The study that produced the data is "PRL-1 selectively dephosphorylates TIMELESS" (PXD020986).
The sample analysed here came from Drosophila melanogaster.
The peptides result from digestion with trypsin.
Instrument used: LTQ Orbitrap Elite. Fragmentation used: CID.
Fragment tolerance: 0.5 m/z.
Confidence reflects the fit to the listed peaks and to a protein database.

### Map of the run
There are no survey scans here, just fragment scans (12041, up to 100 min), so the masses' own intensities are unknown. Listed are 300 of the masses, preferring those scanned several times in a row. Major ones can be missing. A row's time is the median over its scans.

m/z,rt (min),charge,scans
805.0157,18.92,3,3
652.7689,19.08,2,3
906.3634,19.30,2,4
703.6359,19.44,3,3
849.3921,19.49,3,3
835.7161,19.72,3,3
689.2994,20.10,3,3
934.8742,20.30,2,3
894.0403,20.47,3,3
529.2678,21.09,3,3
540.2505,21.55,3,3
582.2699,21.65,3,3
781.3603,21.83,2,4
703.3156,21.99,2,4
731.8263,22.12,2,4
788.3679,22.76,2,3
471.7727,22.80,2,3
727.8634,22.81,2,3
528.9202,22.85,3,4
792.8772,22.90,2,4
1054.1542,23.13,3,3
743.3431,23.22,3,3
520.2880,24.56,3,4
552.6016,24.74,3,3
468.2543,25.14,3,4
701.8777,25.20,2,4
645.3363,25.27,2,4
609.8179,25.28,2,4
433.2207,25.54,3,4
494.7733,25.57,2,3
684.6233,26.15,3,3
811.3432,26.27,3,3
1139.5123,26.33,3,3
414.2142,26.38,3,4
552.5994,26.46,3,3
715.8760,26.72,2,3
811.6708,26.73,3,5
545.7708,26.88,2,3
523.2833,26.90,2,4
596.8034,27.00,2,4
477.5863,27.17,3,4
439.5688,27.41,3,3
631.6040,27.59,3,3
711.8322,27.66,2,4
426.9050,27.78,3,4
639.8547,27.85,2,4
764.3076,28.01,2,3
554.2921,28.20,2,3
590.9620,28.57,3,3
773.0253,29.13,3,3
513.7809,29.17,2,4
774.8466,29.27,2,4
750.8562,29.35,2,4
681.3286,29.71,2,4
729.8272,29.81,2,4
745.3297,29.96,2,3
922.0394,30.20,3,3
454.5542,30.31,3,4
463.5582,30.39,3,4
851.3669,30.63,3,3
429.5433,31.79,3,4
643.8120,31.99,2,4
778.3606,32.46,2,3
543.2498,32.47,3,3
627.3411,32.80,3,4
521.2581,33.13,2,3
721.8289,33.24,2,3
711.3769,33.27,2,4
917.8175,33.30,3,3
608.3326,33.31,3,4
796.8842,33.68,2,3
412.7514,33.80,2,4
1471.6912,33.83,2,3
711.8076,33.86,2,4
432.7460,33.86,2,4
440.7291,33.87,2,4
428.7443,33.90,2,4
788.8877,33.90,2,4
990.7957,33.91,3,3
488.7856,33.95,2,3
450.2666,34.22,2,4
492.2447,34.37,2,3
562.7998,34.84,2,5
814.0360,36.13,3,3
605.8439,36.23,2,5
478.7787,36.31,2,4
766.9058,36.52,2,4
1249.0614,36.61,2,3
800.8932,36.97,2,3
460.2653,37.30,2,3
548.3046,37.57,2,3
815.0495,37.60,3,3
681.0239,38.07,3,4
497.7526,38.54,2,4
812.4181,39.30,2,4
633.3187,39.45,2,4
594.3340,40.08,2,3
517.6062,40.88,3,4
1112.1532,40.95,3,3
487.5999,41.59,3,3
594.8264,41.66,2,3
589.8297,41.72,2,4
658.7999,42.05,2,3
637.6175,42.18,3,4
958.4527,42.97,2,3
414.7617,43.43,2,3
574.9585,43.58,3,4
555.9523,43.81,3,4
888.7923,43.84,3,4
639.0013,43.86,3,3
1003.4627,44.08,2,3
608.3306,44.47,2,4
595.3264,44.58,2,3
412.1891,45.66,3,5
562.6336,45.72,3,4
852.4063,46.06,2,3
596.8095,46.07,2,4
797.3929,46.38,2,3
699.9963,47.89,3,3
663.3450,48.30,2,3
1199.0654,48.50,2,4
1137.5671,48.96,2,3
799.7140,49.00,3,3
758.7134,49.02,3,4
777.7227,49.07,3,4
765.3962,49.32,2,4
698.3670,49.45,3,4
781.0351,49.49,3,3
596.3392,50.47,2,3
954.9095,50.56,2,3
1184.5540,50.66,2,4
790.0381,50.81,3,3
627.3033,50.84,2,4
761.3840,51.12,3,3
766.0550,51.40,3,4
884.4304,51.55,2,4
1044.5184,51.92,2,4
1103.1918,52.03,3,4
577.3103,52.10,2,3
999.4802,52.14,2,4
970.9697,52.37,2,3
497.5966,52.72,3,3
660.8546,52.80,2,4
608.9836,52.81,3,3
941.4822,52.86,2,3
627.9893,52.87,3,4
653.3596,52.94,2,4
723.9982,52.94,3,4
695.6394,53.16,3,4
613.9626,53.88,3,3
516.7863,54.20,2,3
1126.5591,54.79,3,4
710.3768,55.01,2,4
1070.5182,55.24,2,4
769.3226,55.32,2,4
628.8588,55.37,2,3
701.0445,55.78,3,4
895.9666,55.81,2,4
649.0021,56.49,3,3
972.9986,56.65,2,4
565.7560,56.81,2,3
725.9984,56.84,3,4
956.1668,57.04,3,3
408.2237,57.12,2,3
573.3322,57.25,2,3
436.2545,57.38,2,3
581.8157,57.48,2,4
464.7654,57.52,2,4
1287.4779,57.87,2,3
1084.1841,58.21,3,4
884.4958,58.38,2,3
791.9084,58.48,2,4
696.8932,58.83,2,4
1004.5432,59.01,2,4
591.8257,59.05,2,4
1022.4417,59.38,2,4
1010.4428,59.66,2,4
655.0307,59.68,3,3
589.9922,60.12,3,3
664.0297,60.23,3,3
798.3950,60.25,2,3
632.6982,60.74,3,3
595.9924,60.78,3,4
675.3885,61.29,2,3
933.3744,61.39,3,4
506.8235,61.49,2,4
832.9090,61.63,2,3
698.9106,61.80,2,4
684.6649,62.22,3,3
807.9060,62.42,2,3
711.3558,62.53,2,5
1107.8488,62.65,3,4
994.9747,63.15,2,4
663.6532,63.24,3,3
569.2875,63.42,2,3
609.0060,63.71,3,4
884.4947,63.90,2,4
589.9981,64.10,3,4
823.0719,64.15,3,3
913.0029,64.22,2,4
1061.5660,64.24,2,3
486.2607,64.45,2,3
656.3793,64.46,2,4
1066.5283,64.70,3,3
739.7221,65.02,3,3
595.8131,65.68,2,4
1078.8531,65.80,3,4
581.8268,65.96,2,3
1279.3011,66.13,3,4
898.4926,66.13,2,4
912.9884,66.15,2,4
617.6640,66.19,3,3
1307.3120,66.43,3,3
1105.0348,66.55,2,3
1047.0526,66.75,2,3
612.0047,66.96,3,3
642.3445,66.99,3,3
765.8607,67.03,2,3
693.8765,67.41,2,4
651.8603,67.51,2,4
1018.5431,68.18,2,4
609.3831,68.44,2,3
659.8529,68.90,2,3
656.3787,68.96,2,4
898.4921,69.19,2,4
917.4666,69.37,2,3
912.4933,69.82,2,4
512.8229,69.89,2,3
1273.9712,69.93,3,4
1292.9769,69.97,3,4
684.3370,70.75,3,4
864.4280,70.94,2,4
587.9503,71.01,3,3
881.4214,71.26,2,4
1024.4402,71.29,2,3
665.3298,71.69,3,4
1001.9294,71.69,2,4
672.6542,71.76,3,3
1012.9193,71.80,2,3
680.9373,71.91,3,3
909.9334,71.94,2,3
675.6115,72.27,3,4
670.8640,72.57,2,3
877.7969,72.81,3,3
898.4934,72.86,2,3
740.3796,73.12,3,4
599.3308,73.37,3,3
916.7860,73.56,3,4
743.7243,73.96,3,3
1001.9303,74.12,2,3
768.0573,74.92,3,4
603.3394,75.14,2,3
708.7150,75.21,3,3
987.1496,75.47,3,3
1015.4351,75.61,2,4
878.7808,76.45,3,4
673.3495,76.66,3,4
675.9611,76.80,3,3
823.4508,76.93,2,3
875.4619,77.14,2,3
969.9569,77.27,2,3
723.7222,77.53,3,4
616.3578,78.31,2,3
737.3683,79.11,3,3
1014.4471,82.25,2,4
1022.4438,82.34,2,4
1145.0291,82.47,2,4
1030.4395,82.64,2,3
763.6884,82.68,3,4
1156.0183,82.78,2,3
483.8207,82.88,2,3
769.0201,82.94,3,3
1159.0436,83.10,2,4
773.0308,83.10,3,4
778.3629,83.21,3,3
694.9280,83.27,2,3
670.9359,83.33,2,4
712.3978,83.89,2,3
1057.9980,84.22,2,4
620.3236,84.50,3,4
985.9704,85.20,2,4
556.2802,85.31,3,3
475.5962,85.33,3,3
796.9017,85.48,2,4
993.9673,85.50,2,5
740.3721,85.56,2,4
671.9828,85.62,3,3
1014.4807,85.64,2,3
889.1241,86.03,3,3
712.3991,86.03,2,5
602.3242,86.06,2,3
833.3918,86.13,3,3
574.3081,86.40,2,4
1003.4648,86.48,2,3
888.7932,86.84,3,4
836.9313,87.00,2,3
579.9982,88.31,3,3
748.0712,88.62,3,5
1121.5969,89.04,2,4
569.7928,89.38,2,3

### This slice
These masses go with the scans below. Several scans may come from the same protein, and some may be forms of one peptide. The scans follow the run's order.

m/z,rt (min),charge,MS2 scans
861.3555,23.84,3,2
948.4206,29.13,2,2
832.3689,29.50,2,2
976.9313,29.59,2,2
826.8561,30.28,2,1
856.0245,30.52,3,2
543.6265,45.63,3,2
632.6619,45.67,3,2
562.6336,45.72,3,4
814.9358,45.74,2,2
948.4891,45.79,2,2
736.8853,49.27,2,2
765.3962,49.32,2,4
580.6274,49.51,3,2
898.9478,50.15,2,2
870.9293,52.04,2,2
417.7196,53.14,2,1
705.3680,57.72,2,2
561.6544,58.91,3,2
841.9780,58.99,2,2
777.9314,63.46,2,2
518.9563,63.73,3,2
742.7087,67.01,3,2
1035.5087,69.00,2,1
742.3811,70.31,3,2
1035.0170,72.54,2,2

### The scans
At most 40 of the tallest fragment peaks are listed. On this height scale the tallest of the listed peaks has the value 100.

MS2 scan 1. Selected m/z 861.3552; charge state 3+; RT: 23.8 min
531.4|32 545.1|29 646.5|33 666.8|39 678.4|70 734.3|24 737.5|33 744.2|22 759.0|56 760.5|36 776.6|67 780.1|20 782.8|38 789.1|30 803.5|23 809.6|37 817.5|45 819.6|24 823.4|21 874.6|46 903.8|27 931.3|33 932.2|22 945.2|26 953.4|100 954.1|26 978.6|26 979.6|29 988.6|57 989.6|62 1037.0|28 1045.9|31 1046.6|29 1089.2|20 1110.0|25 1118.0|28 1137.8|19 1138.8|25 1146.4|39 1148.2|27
What it could be:
1. GYAGGSGGGGGGGGGGGGGGGQQNWM[+15.9949]QNNR, 0.90
Peak identities:
531.4  y4
678.4  y5
978.6  y7
789.1  y15^2+
817.5  y16^2+
874.6  y18^2+
988.6  y22^2+
1045.9  y24^2+
1089.2  y25^2+
1146.4  y27^2+
646.5  b20^2+
931.3  y20^2+ or b14-18

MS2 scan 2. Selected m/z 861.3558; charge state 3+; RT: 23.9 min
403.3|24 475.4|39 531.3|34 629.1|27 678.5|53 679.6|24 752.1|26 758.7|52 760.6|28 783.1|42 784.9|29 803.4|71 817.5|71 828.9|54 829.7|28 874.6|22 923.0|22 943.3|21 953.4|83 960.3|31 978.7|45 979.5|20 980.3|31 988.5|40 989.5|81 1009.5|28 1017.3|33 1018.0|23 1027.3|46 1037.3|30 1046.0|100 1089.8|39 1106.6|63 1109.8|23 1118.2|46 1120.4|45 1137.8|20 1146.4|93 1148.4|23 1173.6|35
Same precursor as scan 1 and at about the same time. The peaks in common include that scan's y4, y5, y7, y16^2+, y18^2+, y22^2+ and y27^2+.
What it could be:
1. GYAGGSGGGGGGGGGGGGGGGQQNWM[+15.9949]QNNR, 0.90
Peak identities:
403.3  y3
531.3  y4
678.5  y5
978.7  y7
1106.6  y8
760.6  y14^2+
817.5  y16^2+
874.6  y18^2+
960.3  y21^2+
988.5  y22^2+
1017.3  y23^2+
1146.4  y27^2+
1120.4  b17
953.4  b25^2+
679.6  y5 iso1
979.5  y7 iso1

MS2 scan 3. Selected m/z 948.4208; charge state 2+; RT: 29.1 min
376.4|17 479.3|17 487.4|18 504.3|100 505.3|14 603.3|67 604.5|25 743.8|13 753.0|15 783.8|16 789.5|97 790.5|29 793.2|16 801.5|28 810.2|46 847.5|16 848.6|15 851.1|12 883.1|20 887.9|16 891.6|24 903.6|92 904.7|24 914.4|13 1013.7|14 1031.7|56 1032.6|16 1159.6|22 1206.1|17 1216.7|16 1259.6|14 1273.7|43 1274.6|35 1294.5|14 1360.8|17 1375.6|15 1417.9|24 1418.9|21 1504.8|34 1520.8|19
What it could be:
1. NYNSGSGGQQNWVQNSR, 0.99
Peak identities:
376.4  y3
504.3  y4
603.3  y5
789.5  y6
903.6  y7
1031.7  y8
1159.6  y9
1216.7  y10
1273.7  y11
1360.8  y12
1417.9  y13
1504.8  y14
753.0  y14^2+
810.2  y15^2+
891.6  y16^2+
479.3  b4
1520.8  b14
487.4  y4-17
847.5  b9-18
1375.6  b13-17
505.3  y4 iso1
604.5  y5 iso1
790.5  y6 iso1
904.7  y7 iso1
1032.6  y8 iso1
1274.6  y11 iso1
1418.9  y13 iso1

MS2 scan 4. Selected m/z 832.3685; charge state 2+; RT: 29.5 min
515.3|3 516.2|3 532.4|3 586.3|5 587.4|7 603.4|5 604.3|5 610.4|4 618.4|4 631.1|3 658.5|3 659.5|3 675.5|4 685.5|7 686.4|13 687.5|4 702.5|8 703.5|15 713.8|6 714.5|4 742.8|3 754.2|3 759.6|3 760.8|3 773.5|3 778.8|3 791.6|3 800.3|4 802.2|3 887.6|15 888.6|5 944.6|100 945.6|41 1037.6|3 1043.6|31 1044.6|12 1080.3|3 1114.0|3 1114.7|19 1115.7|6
What it could be:
1. YGNNTAVGGGYD[+57.0215]QYK, 0.35
Peak identities:
610.4  y4
773.5  y5
887.6  y7
944.6  y8
1043.6  y9
1114.7  y10
532.4  b5-18
603.4  b6-18
604.3  b6-17
702.5  b7-18
703.5  b7-17
759.6  b8-18
1037.6  b11-17
888.6  y7 iso1
945.6  y8 iso1
1044.6  y9 iso1
1115.7  y10 iso1

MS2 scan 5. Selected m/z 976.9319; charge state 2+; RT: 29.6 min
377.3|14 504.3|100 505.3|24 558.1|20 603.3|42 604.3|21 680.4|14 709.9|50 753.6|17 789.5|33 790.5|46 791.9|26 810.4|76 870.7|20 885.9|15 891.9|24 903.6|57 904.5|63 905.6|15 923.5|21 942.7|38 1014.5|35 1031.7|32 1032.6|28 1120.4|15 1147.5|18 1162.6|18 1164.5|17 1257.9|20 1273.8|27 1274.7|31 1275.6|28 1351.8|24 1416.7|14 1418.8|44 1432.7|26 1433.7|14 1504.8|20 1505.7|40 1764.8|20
What it could be:
1. [+57.0215]-NYNSGSGGQQNWVQNSR, 0.35
Peak identities:
504.3  y4
603.3  y5
789.5  y6
903.6  y7
1031.7  y8
1273.8  y11
1504.8  y14
680.4  b6
1164.5  b11
904.5  b9-18
1147.5  b11-17
1432.7  b13-17
505.3  y4 iso1
604.3  y5 iso1
905.6  b9-18 iso1
1433.7  b13-17 iso1

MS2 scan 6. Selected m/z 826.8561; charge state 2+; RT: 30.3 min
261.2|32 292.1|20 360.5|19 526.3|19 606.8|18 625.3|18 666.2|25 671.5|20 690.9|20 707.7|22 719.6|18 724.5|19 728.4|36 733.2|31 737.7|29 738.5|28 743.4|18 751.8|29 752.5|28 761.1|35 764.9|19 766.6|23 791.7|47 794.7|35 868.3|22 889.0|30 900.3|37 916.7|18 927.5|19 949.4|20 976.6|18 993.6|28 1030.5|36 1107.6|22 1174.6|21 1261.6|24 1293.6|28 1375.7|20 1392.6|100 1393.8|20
Compared with scan 3, the neutral mass is about 243.13 Da lighter. Moved by the same mass: scan 3's y4 to 261.2 (y2 here), y9 to 916.7 (y7 here), y11 to 1030.5 (y9 here), y13 to 1174.6 (y11 here), y14 to 1261.6 (y12 here).
What it could be:
1. NYNSGSGGQQNWVQN, 0.99
Peak identities:
261.2  y2
916.7  y7
1030.5  y9
1174.6  y11
1261.6  y12
1375.7  y13
993.6  b10
1107.6  b11
1293.6  b12
1392.6  b13
1393.8  b13 iso1

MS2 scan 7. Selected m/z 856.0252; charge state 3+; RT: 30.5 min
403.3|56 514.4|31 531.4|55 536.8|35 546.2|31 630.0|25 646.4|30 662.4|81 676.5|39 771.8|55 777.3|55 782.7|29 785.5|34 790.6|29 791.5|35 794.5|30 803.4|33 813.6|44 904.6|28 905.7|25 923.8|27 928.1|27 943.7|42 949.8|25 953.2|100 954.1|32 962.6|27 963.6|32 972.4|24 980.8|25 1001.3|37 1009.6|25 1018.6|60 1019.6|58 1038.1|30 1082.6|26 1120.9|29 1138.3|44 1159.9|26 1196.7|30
Against scan 1, this peptide measures about 15.99 Da lighter. Recurring here: that scan's b20^2+ and y4. Moved by the same mass, divided by the ion's charge: scan 1's y5 to 662.4, y7 to 962.6, y22^2+ to 980.8, y27^2+ to 1138.3.
What it could be:
1. GYAGGSGGGGGGGGGGGGGGGQQNWMQNNR, 0.90
Peak identities:
403.3  y3
531.4  y4
662.4  y5
962.6  y7
923.8  y20^2+
980.8  y22^2+
1138.3  y27^2+
646.4  b20^2+
953.2  b25^2+
1018.6  b26^2+
1082.6  b27^2+
1196.7  b29^2+

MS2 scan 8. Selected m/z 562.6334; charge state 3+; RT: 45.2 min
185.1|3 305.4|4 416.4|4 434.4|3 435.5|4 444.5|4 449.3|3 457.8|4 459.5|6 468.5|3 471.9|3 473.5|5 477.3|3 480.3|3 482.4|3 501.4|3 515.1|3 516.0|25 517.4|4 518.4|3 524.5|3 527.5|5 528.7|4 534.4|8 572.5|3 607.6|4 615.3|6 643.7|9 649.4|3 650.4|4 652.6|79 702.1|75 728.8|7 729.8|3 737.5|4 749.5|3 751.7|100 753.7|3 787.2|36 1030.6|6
What it could be:
1. IAVVC[+57.0215]IPSED[+57.0215]ELKR, 0.25
2. IAVVC[+57.0215]IPSE[+57.0215]DELKR, 0.25
3. IAVVC[+57.0215]IPSEDE[+57.0215]LKR, 0.15
4. IAVVC[+57.0215]IPSEDELK[+57.0215]R, 0.05
The doubt is over which residue is modified.
Peak identities (top candidate):
416.4  y3
1030.6  y8
516.0  y8^2+
572.5  y9^2+
652.6  y10^2+
702.1  y11^2+
751.7  y12^2+
787.2  y13^2+
185.1  b2
643.7  y10-18^2+ or y10-17^2+

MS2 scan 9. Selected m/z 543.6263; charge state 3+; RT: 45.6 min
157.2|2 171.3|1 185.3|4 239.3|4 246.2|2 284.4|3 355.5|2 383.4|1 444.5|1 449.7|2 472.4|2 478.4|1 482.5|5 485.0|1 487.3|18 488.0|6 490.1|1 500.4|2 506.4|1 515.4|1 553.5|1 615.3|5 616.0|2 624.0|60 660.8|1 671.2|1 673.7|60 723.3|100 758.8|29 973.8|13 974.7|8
What it could be:
1. IAVVC[+57.0215]IPSEDELKR, 0.90
Peak identities:
973.8  y8
487.3  y8^2+
624.0  y10^2+
673.7  y11^2+
449.7  y11^3+
723.3  y12^2+
482.5  y12^3+
758.8  y13^2+
185.3  b2
284.4  b3
974.7  y8 iso1

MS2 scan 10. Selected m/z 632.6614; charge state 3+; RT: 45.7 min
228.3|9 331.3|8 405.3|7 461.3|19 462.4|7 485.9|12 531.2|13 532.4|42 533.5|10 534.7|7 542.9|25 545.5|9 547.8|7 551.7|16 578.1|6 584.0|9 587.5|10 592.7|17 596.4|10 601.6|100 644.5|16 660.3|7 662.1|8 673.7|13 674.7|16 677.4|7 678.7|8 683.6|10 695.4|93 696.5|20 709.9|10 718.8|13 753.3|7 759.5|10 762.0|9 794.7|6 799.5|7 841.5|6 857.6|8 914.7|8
What it could be:
1. RNFILDQTNVYASAQR, 0.99
Peak identities:
461.3  y4
532.4  y5
695.4  y6
683.6  y12^2+
644.5  b5
759.5  b6
551.7  b9^2+
601.6  b10^2+
718.8  b12^2+
762.0  b13^2+
677.4  y6-18
485.9  b8-18^2+
542.9  b9-18^2+
462.4  y4 iso1
533.5  y5 iso1
696.5  y6 iso1

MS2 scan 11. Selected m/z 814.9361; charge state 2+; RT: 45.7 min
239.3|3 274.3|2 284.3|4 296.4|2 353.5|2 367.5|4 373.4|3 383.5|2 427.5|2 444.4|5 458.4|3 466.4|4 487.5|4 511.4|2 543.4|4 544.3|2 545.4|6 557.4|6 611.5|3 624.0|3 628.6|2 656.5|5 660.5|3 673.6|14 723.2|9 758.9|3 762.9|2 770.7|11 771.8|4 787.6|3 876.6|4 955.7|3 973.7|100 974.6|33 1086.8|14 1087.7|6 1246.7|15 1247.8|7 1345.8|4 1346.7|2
The same neutral mass as scan 9, in a different charge state and at about the same time. Recurring here: scan 9's b3, y8, y8^2+, y10^2+, y11^2+ and y12^2+.
What it could be:
1. IAVVC[+57.0215]IPSEDELKR, 0.99
Peak identities:
545.4  y4
660.5  y5
876.6  y7
973.7  y8
487.5  y8^2+
1086.8  y9
1246.7  y10
624.0  y10^2+
1345.8  y11
673.6  y11^2+
723.2  y12^2+
284.3  b3
543.4  b5
656.5  b6
955.7  y8-18
628.6  a6
544.3  b5 iso1
974.6  y8 iso1
1087.7  y9 iso1
1247.8  y10 iso1
1346.7  y11 iso1

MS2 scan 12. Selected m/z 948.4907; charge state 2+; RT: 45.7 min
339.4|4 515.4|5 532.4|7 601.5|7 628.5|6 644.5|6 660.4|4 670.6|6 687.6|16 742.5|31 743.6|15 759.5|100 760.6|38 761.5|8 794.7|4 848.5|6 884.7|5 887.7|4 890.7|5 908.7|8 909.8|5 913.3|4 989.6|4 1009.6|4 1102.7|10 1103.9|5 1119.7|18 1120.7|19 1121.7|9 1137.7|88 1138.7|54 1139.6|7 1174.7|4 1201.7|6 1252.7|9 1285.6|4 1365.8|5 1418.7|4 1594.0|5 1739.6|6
The same neutral mass as scan 10, in a different charge state and at about the same time. Shared peaks include that scan's b5, b6, b10^2+ and y5.
What it could be:
1. RNFILDQTNVYASAQR, 0.99
Peak identities:
532.4  y5
794.7  y7
1009.6  y9
1137.7  y10
1252.7  y11
1365.8  y12
644.5  b5
759.5  b6
887.7  b7
1102.7  b9
1201.7  b10
601.5  b10^2+
1594.0  b14
515.4  y5-17
1119.7  y10-18
1120.7  y10-17
742.5  b6-17
1418.7  b12-17
743.6  b6-17 iso1
760.6  b6 iso1
1103.9  b9 iso1
1121.7  y10-17 iso1
1138.7  y10 iso1

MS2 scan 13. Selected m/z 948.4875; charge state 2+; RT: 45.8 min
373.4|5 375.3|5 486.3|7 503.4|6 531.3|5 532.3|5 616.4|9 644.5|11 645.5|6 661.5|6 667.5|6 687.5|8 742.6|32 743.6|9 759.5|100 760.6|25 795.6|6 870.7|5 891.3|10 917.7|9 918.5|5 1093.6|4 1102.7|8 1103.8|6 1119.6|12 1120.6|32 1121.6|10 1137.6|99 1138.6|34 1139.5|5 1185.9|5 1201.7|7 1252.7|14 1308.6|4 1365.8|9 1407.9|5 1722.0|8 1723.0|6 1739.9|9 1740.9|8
The same neutral mass as scan 10, at another charge and at about the same time. Shared peaks include scan 10's b5, b6 and y5.
What it could be:
1. RNFILDQTNVYASAQR, 0.99
Peak identities:
532.3  y5
1137.6  y10
1252.7  y11
1365.8  y12
1739.9  y15
531.3  b4
644.5  b5
759.5  b6
1102.7  b9
1201.7  b10
1722.0  b15
1119.6  y10-18
1120.6  y10-17
742.6  b6-17
503.4  a4
616.4  a5
1407.9  a12
645.5  b5 iso1
743.6  b6-17 iso1
760.6  b6 iso1
1103.8  b9 iso1
1121.6  y10-17 iso1
1138.6  y10 iso1
1740.9  y15 iso1

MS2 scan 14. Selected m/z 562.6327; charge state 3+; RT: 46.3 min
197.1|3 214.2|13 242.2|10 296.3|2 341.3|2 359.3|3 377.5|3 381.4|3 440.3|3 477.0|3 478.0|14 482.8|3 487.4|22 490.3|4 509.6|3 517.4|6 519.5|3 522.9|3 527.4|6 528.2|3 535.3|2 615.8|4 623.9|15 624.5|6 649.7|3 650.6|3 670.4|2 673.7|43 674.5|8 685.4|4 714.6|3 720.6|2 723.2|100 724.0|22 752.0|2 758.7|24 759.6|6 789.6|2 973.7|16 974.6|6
What it could be:
1. [+57.0215]-IAVVC[+57.0215]IPSEDELKR, 0.35
Peak identities:
789.6  y6
973.7  y8
487.4  y8^2+
623.9  y10^2+
673.7  y11^2+
723.2  y12^2+
758.7  y13^2+
242.2  b2
341.3  b3
440.3  b4
527.4  y4-18
214.2  a2
974.6  y8 iso1

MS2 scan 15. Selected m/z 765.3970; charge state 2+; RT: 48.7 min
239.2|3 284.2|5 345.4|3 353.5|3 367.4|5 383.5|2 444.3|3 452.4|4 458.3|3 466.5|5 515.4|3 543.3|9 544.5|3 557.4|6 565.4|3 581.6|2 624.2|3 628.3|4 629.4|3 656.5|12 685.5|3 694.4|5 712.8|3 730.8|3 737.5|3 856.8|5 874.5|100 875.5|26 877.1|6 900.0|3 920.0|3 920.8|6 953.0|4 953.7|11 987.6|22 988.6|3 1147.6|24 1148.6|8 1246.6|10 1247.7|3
What it could be:
1. IAVVC[+57.0215]IPSED[+57.0215]ELK, 0.15
2. IAVVC[+57.0215]IPSEDE[+57.0215]LK, 0.10
3. IAVVC[+57.0215]IPSE[+57.0215]DELK, 0.10
The doubt is over which residue is modified.
Peak identities (top candidate):
874.5  y7
987.6  y8
1147.6  y9
1246.6  y10
284.2  b3
543.3  b5
656.5  b6
515.4  a5
628.3  a6
875.5  y7 iso1
988.6  y8 iso1
1148.6  y9 iso1
1247.7  y10 iso1

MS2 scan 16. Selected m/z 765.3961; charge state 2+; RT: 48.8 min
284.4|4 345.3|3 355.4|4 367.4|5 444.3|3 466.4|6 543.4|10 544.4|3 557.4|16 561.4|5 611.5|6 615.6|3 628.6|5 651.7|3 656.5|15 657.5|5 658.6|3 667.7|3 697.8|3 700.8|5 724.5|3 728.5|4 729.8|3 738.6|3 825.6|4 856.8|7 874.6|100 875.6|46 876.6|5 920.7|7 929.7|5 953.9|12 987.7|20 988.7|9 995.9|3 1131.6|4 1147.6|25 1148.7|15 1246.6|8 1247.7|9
What it could be:
1. IAVVC[+57.0215]IPSED[+57.0215]ELK, 0.20
2. IAVVC[+57.0215]IPSEDE[+57.0215]LK, 0.15
The doubt is over which residue is modified.
Peak identities (top candidate):
561.4  y4
874.6  y7
987.7  y8
1147.6  y9
1246.6  y10
284.4  b3
543.4  b5
656.5  b6
355.4  a4
657.5  b6 iso1
875.6  y7 iso1
988.7  y8 iso1
1148.7  y9 iso1

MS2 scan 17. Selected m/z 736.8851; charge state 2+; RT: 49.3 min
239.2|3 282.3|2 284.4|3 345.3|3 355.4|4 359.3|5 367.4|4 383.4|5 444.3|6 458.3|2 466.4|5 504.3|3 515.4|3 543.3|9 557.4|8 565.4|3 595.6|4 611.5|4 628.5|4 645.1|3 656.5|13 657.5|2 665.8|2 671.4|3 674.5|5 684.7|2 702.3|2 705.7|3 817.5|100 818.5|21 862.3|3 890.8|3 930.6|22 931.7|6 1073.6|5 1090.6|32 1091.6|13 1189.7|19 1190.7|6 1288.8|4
Against scan 9, this peptide measures about 156.10 Da lighter. Shared peaks include scan 9's b3. Moved by the same mass, divided by the ion's charge: scan 9's y8 to 817.5 (y7 here), y11^2+ to 595.6 (y10^2+ here), y12^2+ to 645.1 (y11^2+ here).
What it could be:
1. IAVVC[+57.0215]IPSEDELK, 0.99
Peak identities:
504.3  y4
817.5  y7
930.6  y8
1090.6  y9
1189.7  y10
595.6  y10^2+
1288.8  y11
645.1  y11^2+
284.4  b3
383.4  b4
543.3  b5
656.5  b6
1073.6  y9-17
671.4  y12-18^2+
355.4  a4
515.4  a5
628.5  a6
657.5  b6 iso1
818.5  y7 iso1
931.7  y8 iso1
1091.6  y9 iso1
1190.7  y10 iso1

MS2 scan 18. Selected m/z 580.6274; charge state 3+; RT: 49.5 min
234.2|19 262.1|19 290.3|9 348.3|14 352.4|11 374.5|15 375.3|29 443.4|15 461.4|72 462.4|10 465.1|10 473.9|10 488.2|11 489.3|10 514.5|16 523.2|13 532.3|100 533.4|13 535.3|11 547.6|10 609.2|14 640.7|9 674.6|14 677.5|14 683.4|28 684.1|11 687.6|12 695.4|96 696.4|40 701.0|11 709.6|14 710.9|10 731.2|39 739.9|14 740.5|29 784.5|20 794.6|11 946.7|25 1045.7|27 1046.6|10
Relative to scan 13, this peptide measures about 156.10 Da lighter. Shared peaks include scan 13's y5. Shifted by that mass: scan 13's b4 to 375.3 (b3 here), b5 to 488.2 (b4 here), b9 to 946.7 (b8 here), b10 to 1045.7 (b9 here).
What it could be:
1. NFILDQTNVYASAQR, 0.99
Peak identities:
374.5  y3
461.4  y4
532.3  y5
695.4  y6
348.3  y6^2+
794.6  y7
683.4  y12^2+
739.9  y13^2+
262.1  b2
375.3  b3
488.2  b4
946.7  b8
473.9  b8^2+
1045.7  b9
523.2  b9^2+
640.7  b11^2+
443.4  y4-18
465.1  b8-18^2+
234.2  a2
731.2  y13-18^2+ or b6
462.4  y4 iso1
533.4  y5 iso1
696.4  y6 iso1
1046.6  b9 iso1

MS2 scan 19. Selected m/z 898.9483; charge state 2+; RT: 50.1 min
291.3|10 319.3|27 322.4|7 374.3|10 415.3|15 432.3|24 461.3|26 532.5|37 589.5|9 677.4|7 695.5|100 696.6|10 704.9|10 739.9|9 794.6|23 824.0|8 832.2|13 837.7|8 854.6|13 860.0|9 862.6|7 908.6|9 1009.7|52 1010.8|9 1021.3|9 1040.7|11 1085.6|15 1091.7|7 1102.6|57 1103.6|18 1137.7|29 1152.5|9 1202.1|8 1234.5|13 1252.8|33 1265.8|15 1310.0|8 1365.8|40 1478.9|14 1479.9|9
Against scan 18, the neutral mass is about 57.02 Da heavier. Recurring here: that scan's y3, y4, y5, y6, y7 and y13^2+. Shifted by that mass: that scan's b2 to 319.3, b3 to 432.3, b9 to 1102.6.
What it could be:
1. [+57.0215]-NFILDQTNVYASAQR, 0.70
Peak identities:
374.3  y3
461.3  y4
532.5  y5
695.5  y6
794.6  y7
908.6  y8
1009.7  y9
1137.7  y10
1252.8  y11
1365.8  y12
1478.9  y13
739.9  y13^2+
319.3  b2
432.3  b3
1102.6  b9
1265.8  b10
677.4  y6-18
415.3  b3-17
1085.6  b9-17
291.3  a2
696.6  y6 iso1
1010.8  y9 iso1
1103.6  b9 iso1
1479.9  y13 iso1

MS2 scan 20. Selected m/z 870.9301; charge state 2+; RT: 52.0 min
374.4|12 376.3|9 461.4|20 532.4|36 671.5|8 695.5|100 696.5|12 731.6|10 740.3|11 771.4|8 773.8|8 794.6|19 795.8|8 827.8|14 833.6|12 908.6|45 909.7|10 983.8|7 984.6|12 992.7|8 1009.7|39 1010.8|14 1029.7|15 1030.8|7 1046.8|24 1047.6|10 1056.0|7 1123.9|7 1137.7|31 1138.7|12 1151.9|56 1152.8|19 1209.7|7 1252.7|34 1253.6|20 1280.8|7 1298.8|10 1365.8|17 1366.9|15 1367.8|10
Relative to scan 18, the neutral mass is about 0.99 Da heavier. The peaks in common include that scan's y3, y4, y5, y6, y7 and y13^2+.
What it could be:
1. N[+0.9840]FILDQTNVYASAQR, 0.90
Peak identities:
374.4  y3
461.4  y4
532.4  y5
695.5  y6
794.6  y7
908.6  y8
1009.7  y9
1137.7  y10
1252.7  y11
1365.8  y12
740.3  y13^2+
376.3  b3
833.6  b7
1209.7  b10
1280.8  b11
1367.8  b12
992.7  y9-17
1029.7  b9-17
696.5  y6 iso1
795.8  y7 iso1
909.7  y8 iso1
1010.8  y9 iso1
1030.8  b9-17 iso1
1138.7  y10 iso1
1253.6  y11 iso1
1366.9  y12 iso1

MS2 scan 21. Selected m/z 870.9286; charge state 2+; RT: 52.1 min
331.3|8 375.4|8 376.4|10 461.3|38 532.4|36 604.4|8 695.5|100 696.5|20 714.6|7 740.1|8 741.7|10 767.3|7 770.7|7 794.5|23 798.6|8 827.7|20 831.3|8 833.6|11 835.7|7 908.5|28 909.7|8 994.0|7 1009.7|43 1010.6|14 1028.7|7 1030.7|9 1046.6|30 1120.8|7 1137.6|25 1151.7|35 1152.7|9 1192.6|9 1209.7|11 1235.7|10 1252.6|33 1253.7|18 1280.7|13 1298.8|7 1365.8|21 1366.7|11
Same precursor as scan 20 and at about the same time. Recurring here: scan 20's y6, y7, y8, y9, y10, y11, y12 and y13^2+.
What it could be:
1. N[+0.9840]FILDQTNVYASAQR, 0.95
Peak identities:
461.3  y4
532.4  y5
695.5  y6
794.5  y7
908.5  y8
1009.7  y9
1137.6  y10
1252.6  y11
1365.8  y12
740.1  y13^2+
376.4  b3
604.4  b5
833.6  b7
1046.6  b9
1209.7  b10
1280.7  b11
1235.7  y11-17
714.6  b6-18
1028.7  b9-18
1192.6  b10-17
696.5  y6 iso1
909.7  y8 iso1
1010.6  y9 iso1
1253.7  y11 iso1
1366.7  y12 iso1

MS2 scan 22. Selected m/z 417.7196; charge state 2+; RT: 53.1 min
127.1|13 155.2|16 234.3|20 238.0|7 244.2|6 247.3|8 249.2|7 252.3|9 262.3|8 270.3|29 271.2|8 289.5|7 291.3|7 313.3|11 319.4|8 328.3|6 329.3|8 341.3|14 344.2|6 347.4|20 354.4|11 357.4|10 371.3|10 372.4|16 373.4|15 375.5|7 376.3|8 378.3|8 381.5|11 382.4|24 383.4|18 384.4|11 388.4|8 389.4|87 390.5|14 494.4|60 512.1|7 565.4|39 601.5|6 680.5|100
What it could be:
1. GPDAFISK, 0.99
Peak identities:
234.3  y2
347.4  y3
494.4  y4
565.4  y5
680.5  y6
389.4  y7^2+
155.2  b2
270.3  b3
341.3  b4
601.5  b6
329.3  y3-18

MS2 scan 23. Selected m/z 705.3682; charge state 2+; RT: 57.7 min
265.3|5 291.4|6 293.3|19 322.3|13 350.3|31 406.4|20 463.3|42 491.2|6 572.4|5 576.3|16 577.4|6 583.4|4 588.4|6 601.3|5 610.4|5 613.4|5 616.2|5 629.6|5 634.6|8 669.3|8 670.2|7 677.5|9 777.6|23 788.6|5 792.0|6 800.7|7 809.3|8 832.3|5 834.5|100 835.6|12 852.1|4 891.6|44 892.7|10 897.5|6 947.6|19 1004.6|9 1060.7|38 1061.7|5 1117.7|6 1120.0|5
What it could be: unidentified

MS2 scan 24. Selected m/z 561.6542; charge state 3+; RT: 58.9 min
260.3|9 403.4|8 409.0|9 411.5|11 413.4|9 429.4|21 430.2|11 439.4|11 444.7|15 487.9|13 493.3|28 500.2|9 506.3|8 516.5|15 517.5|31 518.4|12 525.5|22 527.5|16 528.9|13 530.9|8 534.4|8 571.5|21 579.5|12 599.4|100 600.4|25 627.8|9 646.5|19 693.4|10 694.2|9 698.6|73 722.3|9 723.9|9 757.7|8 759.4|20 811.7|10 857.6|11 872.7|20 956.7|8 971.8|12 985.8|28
What it could be:
1. KEC[+57.0215]EVILLVGLPGAGK, 0.90
Peak identities:
429.4  y5
599.4  y7
698.6  y8
811.7  y9
646.5  b5
759.4  b6
872.7  b7
985.8  b8
493.3  b8^2+
571.5  b10^2+
411.5  y5-18
525.5  y6-17
600.4  y7 iso1

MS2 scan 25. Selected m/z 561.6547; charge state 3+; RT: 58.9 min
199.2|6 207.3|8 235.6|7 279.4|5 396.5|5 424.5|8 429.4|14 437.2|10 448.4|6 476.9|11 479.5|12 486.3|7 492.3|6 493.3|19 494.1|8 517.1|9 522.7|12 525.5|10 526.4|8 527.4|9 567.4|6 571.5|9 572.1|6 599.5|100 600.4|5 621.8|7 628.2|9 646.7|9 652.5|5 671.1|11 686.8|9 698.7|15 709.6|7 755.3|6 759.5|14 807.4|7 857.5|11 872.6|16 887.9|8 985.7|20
The same precursor as scan 24 and at about the same time. Recurring here: that scan's b6, b7, b8, b8^2+, b10^2+, y5, y7 and y8.
What it could be:
1. KEC[+57.0215]EVILLVGLPGAGK, 0.90
Peak identities:
429.4  y5
599.5  y7
698.7  y8
759.5  b6
872.6  b7
985.7  b8
493.3  b8^2+
571.5  b10^2+
628.2  b11^2+
525.5  y6-17
600.4  y7 iso1

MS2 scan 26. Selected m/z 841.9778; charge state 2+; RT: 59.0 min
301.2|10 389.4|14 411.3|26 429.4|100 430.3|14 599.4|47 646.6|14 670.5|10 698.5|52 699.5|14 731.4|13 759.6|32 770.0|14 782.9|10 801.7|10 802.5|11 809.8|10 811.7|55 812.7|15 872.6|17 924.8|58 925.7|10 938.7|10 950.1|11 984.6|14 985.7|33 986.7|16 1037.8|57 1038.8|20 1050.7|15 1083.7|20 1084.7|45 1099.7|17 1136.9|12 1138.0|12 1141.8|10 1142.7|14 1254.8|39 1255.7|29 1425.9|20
Same neutral mass as scan 24, in a different charge state and at about the same time. The peaks in common include that scan's b5, b6, b7, b8, y5, y7, y8 and y9.
What it could be:
1. KEC[+57.0215]EVILLVGLPGAGK, 0.99
Peak identities:
429.4  y5
599.4  y7
698.5  y8
811.7  y9
924.8  y10
1037.8  y11
1136.9  y12
1425.9  y14
646.6  b5
759.6  b6
872.6  b7
985.7  b8
1084.7  b9
1141.8  b10
1254.8  b11
411.3  y5-18
731.4  a6
430.3  y5 iso1
699.5  y8 iso1
812.7  y9 iso1
925.7  y10 iso1
986.7  b8 iso1
1038.8  y11 iso1
1255.7  b11 iso1

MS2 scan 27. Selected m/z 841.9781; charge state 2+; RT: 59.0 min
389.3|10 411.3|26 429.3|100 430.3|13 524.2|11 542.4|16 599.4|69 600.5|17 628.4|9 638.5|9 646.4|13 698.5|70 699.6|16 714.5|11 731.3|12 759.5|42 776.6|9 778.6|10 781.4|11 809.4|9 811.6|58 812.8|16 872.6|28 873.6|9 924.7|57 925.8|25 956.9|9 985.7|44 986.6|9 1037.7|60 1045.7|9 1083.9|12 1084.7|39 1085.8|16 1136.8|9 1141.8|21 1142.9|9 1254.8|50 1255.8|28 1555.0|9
Same precursor as scan 26 and at about the same time. Shared peaks include that scan's b11, y5, y7, y8, y9, y10, y11 and y12.
What it could be:
1. KEC[+57.0215]EVILLVGLPGAGK, 0.99
Peak identities:
429.3  y5
542.4  y6
599.4  y7
698.5  y8
811.6  y9
924.7  y10
1037.7  y11
1136.8  y12
1555.0  y15
646.4  b5
759.5  b6
872.6  b7
985.7  b8
1084.7  b9
1141.8  b10
1254.8  b11
411.3  y5-18
628.4  b5-18
731.3  a6
430.3  y5 iso1
600.5  y7 iso1
699.6  y8 iso1
812.8  y9 iso1
873.6  b7 iso1
925.8  y10 iso1
986.6  b8 iso1
1085.8  b9 iso1
1142.9  b10 iso1
1255.8  b11 iso1

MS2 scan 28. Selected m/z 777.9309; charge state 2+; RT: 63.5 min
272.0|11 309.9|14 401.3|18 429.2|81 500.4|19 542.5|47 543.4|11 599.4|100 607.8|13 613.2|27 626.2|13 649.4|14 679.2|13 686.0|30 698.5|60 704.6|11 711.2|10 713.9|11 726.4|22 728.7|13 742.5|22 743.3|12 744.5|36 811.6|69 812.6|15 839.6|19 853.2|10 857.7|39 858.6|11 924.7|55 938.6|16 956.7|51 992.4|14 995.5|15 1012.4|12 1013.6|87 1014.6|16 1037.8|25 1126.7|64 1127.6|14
Against scan 24, this peptide measures about 128.09 Da lighter. The peaks in common include scan 24's y5, y7, y8 and y9. Moved by the same mass: that scan's b7 to 744.5 (b6 here), b8 to 857.7 (b7 here).
What it could be:
1. EC[+57.0215]EVILLVGLPGAGK, 0.99
Peak identities:
429.2  y5
542.5  y6
599.4  y7
698.5  y8
811.6  y9
924.7  y10
1037.8  y11
744.5  b6
857.7  b7
956.7  b8
1013.6  b9
1126.7  b10
272.0  b2-18
401.3  b3-18
500.4  b4-18
613.2  b5-18
726.4  b6-18
839.6  b7-18
938.6  b8-18
995.5  b9-18
543.4  y6 iso1
812.6  y9 iso1
858.6  b7 iso1
1014.6  b9 iso1
1127.6  b10 iso1

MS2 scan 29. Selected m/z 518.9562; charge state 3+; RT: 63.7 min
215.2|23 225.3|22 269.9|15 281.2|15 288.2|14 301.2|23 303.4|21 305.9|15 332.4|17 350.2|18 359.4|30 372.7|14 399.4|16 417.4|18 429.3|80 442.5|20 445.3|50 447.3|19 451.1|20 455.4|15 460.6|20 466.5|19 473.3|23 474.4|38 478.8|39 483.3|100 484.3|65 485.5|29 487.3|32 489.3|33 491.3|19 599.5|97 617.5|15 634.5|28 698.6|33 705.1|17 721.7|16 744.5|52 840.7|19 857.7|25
The same neutral mass as scan 28, at another charge and at about the same time. The peaks in common include scan 28's b6, b7, y7 and y8.
What it could be:
1. EC[+57.0215]EVILLVGLPGAGK, 0.90
Peak identities:
332.4  y4
215.2  y5^2+
599.5  y7
698.6  y8
744.5  b6
857.7  b7
478.8  b8^2+
429.3  y5 or b7^2+

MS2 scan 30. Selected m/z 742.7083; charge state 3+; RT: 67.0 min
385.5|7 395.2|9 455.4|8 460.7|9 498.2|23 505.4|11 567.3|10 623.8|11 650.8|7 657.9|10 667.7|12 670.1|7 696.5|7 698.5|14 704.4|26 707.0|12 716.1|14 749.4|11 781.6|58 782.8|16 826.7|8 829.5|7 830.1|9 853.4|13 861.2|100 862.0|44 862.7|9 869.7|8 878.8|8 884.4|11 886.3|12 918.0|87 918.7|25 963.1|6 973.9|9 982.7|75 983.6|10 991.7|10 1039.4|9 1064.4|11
What it could be:
1. VYEIC[+57.0215]LN[+0.9840]SLAALEDIAM[+15.9949]KR, 0.95
Peak identities:
749.4  y6
991.7  y8
567.3  y10^2+
623.8  y11^2+
667.7  y12^2+
781.6  y14^2+
861.2  y15^2+
918.0  y16^2+
982.7  y17^2+
1064.4  y18^2+
505.4  b4
853.4  b15^2+
716.1  y13-18^2+

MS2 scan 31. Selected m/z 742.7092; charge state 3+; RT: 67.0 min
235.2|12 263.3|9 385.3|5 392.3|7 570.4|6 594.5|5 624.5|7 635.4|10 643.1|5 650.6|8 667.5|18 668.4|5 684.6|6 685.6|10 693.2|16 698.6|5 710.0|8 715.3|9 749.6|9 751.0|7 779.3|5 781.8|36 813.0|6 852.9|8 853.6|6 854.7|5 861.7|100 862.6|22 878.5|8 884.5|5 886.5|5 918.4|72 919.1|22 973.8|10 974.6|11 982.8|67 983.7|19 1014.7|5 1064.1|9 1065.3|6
The same precursor as scan 30 and at about the same time. Recurring here: that scan's b15^2+, y6, y12^2+, y14^2+, y16^2+, y17^2+ and y18^2+.
What it could be:
1. VYEIC[+57.0215]LN[+0.9840]SLAALEDIAM[+15.9949]KR, 0.75
Peak identities:
749.6  y6
878.5  y7
667.5  y12^2+
781.8  y14^2+
861.7  y15^2+
918.4  y16^2+
982.8  y17^2+
1064.1  y18^2+
710.0  y18^3+
263.3  b2
392.3  b3
853.6  b15^2+
974.6  y8-17
235.2  a2

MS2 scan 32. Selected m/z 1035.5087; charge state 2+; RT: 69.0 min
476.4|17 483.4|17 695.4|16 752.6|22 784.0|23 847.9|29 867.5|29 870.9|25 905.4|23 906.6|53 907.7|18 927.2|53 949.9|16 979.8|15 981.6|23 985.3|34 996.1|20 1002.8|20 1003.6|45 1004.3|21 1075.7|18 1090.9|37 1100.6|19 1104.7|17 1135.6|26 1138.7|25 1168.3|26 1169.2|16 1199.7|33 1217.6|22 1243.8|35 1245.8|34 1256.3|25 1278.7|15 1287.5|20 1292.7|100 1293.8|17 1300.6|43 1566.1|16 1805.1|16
What it could be: no peptide assigned

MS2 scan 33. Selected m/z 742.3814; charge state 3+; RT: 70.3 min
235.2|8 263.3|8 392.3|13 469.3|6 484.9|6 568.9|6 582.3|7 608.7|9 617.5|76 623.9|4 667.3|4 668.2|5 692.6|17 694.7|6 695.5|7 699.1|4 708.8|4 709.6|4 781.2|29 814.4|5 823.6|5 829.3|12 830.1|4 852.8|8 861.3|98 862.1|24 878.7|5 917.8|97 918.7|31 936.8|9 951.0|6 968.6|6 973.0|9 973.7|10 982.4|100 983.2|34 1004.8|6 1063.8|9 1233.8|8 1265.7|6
Relative to scan 30, this peptide measures about 0.98 Da lighter. The peaks in common include that scan's y11^2+, y12^2+, y14^2+, y15^2+, y16^2+ and y17^2+.
What it could be:
1. VYEIC[+57.0215]LNSLAALEDIAM[+15.9949]KR, 0.90
Peak identities:
623.9  y11^2+
667.3  y12^2+
781.2  y14^2+
861.3  y15^2+
917.8  y16^2+
982.4  y17^2+
1063.8  y18^2+
709.6  y18^3+
263.3  b2
392.3  b3
582.3  b10^2+
973.0  y17-18^2+
608.7  b11-18^2+
235.2  a2
617.5  b11^2+ or y5-17
852.8  b15^2+ or y15-17^2+

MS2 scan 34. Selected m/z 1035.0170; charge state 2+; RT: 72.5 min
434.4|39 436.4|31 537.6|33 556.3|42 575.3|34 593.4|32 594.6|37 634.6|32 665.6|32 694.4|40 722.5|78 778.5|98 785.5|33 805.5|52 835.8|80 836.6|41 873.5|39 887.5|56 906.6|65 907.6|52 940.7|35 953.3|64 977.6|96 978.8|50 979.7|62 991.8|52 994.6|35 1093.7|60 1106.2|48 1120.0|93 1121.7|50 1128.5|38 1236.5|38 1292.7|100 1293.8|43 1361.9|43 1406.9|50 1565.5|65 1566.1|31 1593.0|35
What it could be:
1. VYEIC[+57.0215]LNSLAALEDIAM[+15.9949]K, 0.90
Peak identities:
593.4  y5
722.5  y6
906.6  y8
977.6  y9
665.6  b5
778.5  b6
979.7  b8
978.8  y9 iso1

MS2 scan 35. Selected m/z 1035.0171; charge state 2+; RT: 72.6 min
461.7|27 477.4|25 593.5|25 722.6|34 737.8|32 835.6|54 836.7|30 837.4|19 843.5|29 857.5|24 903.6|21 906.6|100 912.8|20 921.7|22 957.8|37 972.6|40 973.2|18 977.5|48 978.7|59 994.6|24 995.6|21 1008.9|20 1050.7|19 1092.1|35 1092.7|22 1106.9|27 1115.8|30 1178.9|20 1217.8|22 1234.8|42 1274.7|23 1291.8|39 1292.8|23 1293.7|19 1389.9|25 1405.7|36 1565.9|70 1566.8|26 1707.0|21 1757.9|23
Same precursor as scan 34 and at about the same time. The peaks in common include that scan's y5, y6, y8 and y9.
What it could be:
1. VYEIC[+57.0215]LNSLAALEDIAM[+15.9949]K, 0.90
Peak identities:
593.5  y5
722.6  y6
835.6  y7
906.6  y8
977.5  y9
1291.8  y12
1092.7  b9
1234.8  b11
1274.7  y12-17
1217.8  b11-17
1757.9  b16-18
477.4  a4
836.7  y7 iso1
1292.8  y12 iso1

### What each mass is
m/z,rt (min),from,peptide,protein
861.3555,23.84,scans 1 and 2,GYAGGSGGGGGGGGGGGGGGGQQNWM[+15.9949]QNNR,"Uncharacterized protein, isoform C (E1JGL8)"
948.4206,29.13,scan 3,NYNSGSGGQQNWVQNSR,"Uncharacterized protein, isoform C (E1JGL8)"
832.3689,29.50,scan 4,YGNNTAVGGGYD[+57.0215]QYK (only a guess),"Uncharacterized protein, isoform C (E1JGL8), if the peptide is right"
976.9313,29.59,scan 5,[+57.0215]-NYNSGSGGQQNWVQNSR (only a guess),"Uncharacterized protein, isoform C (E1JGL8), if the peptide is right"
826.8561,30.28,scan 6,NYNSGSGGQQNWVQN,"Uncharacterized protein, isoform C (E1JGL8)"
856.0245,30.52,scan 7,GYAGGSGGGGGGGGGGGGGGGQQNWMQNNR,"Uncharacterized protein, isoform C (E1JGL8)"
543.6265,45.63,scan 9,IAVVC[+57.0215]IPSEDELKR,"Uncharacterized protein, isoform C (E1JGL8)"
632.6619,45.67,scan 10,RNFILDQTNVYASAQR,"Uncharacterized protein, isoform C (E1JGL8)"
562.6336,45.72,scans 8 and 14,[+57.0215]-IAVVC[+57.0215]IPSEDELKR (only a guess),"Uncharacterized protein, isoform C (E1JGL8), if the peptide is right"
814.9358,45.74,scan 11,IAVVC[+57.0215]IPSEDELKR,"Uncharacterized protein, isoform C (E1JGL8)"
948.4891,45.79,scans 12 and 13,RNFILDQTNVYASAQR,"Uncharacterized protein, isoform C (E1JGL8)"
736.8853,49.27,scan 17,IAVVC[+57.0215]IPSEDELK,"Uncharacterized protein, isoform C (E1JGL8)"
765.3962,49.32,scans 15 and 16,IAVVC[+57.0215]IPSED[+57.0215]ELK (only a guess),"Uncharacterized protein, isoform C (E1JGL8), if the peptide is right"
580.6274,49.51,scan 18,NFILDQTNVYASAQR,"Uncharacterized protein, isoform C (E1JGL8)"
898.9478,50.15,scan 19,[+57.0215]-NFILDQTNVYASAQR (uncertain),"Uncharacterized protein, isoform C (E1JGL8), if the peptide is right"
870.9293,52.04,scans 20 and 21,N[+0.9840]FILDQTNVYASAQR,"Uncharacterized protein, isoform C (E1JGL8)"
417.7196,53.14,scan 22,GPDAFISK,"Uncharacterized protein, isoform C (E1JGL8)"
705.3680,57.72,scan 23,not assigned,-
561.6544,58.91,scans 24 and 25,KEC[+57.0215]EVILLVGLPGAGK,"Uncharacterized protein, isoform C (E1JGL8)"
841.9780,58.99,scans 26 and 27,KEC[+57.0215]EVILLVGLPGAGK,"Uncharacterized protein, isoform C (E1JGL8)"
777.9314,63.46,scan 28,EC[+57.0215]EVILLVGLPGAGK,"Uncharacterized protein, isoform C (E1JGL8)"
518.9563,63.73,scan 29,EC[+57.0215]EVILLVGLPGAGK,"Uncharacterized protein, isoform C (E1JGL8)"
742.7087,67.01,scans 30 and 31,VYEIC[+57.0215]LN[+0.9840]SLAALEDIAM[+15.9949]KR,"Uncharacterized protein, isoform C (E1JGL8)"
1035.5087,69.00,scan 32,not assigned,-
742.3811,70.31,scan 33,VYEIC[+57.0215]LNSLAALEDIAM[+15.9949]KR,"Uncharacterized protein, isoform C (E1JGL8)"
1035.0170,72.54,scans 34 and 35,VYEIC[+57.0215]LNSLAALEDIAM[+15.9949]K,"Uncharacterized protein, isoform C (E1JGL8)"

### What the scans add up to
- Scans 1, 2, 3, 6, 7, 9, 10, 11, 12, 13, 17, 18, 20, 21, 22, 24, 25, 26, 27, 28, 29, 30, 33, 34 and 35: 12 peptides of Uncharacterized protein, isoform C (Dmel\CG30122, E1JGL8). These scans cover residues 705-720, 740-747, 766-784, 786-801, 813-826, 963-979 and 1004-1033 of its 1272 residues. Scans 4, 5, 8, 14, 15, 16, 19 and 31 may belong here too.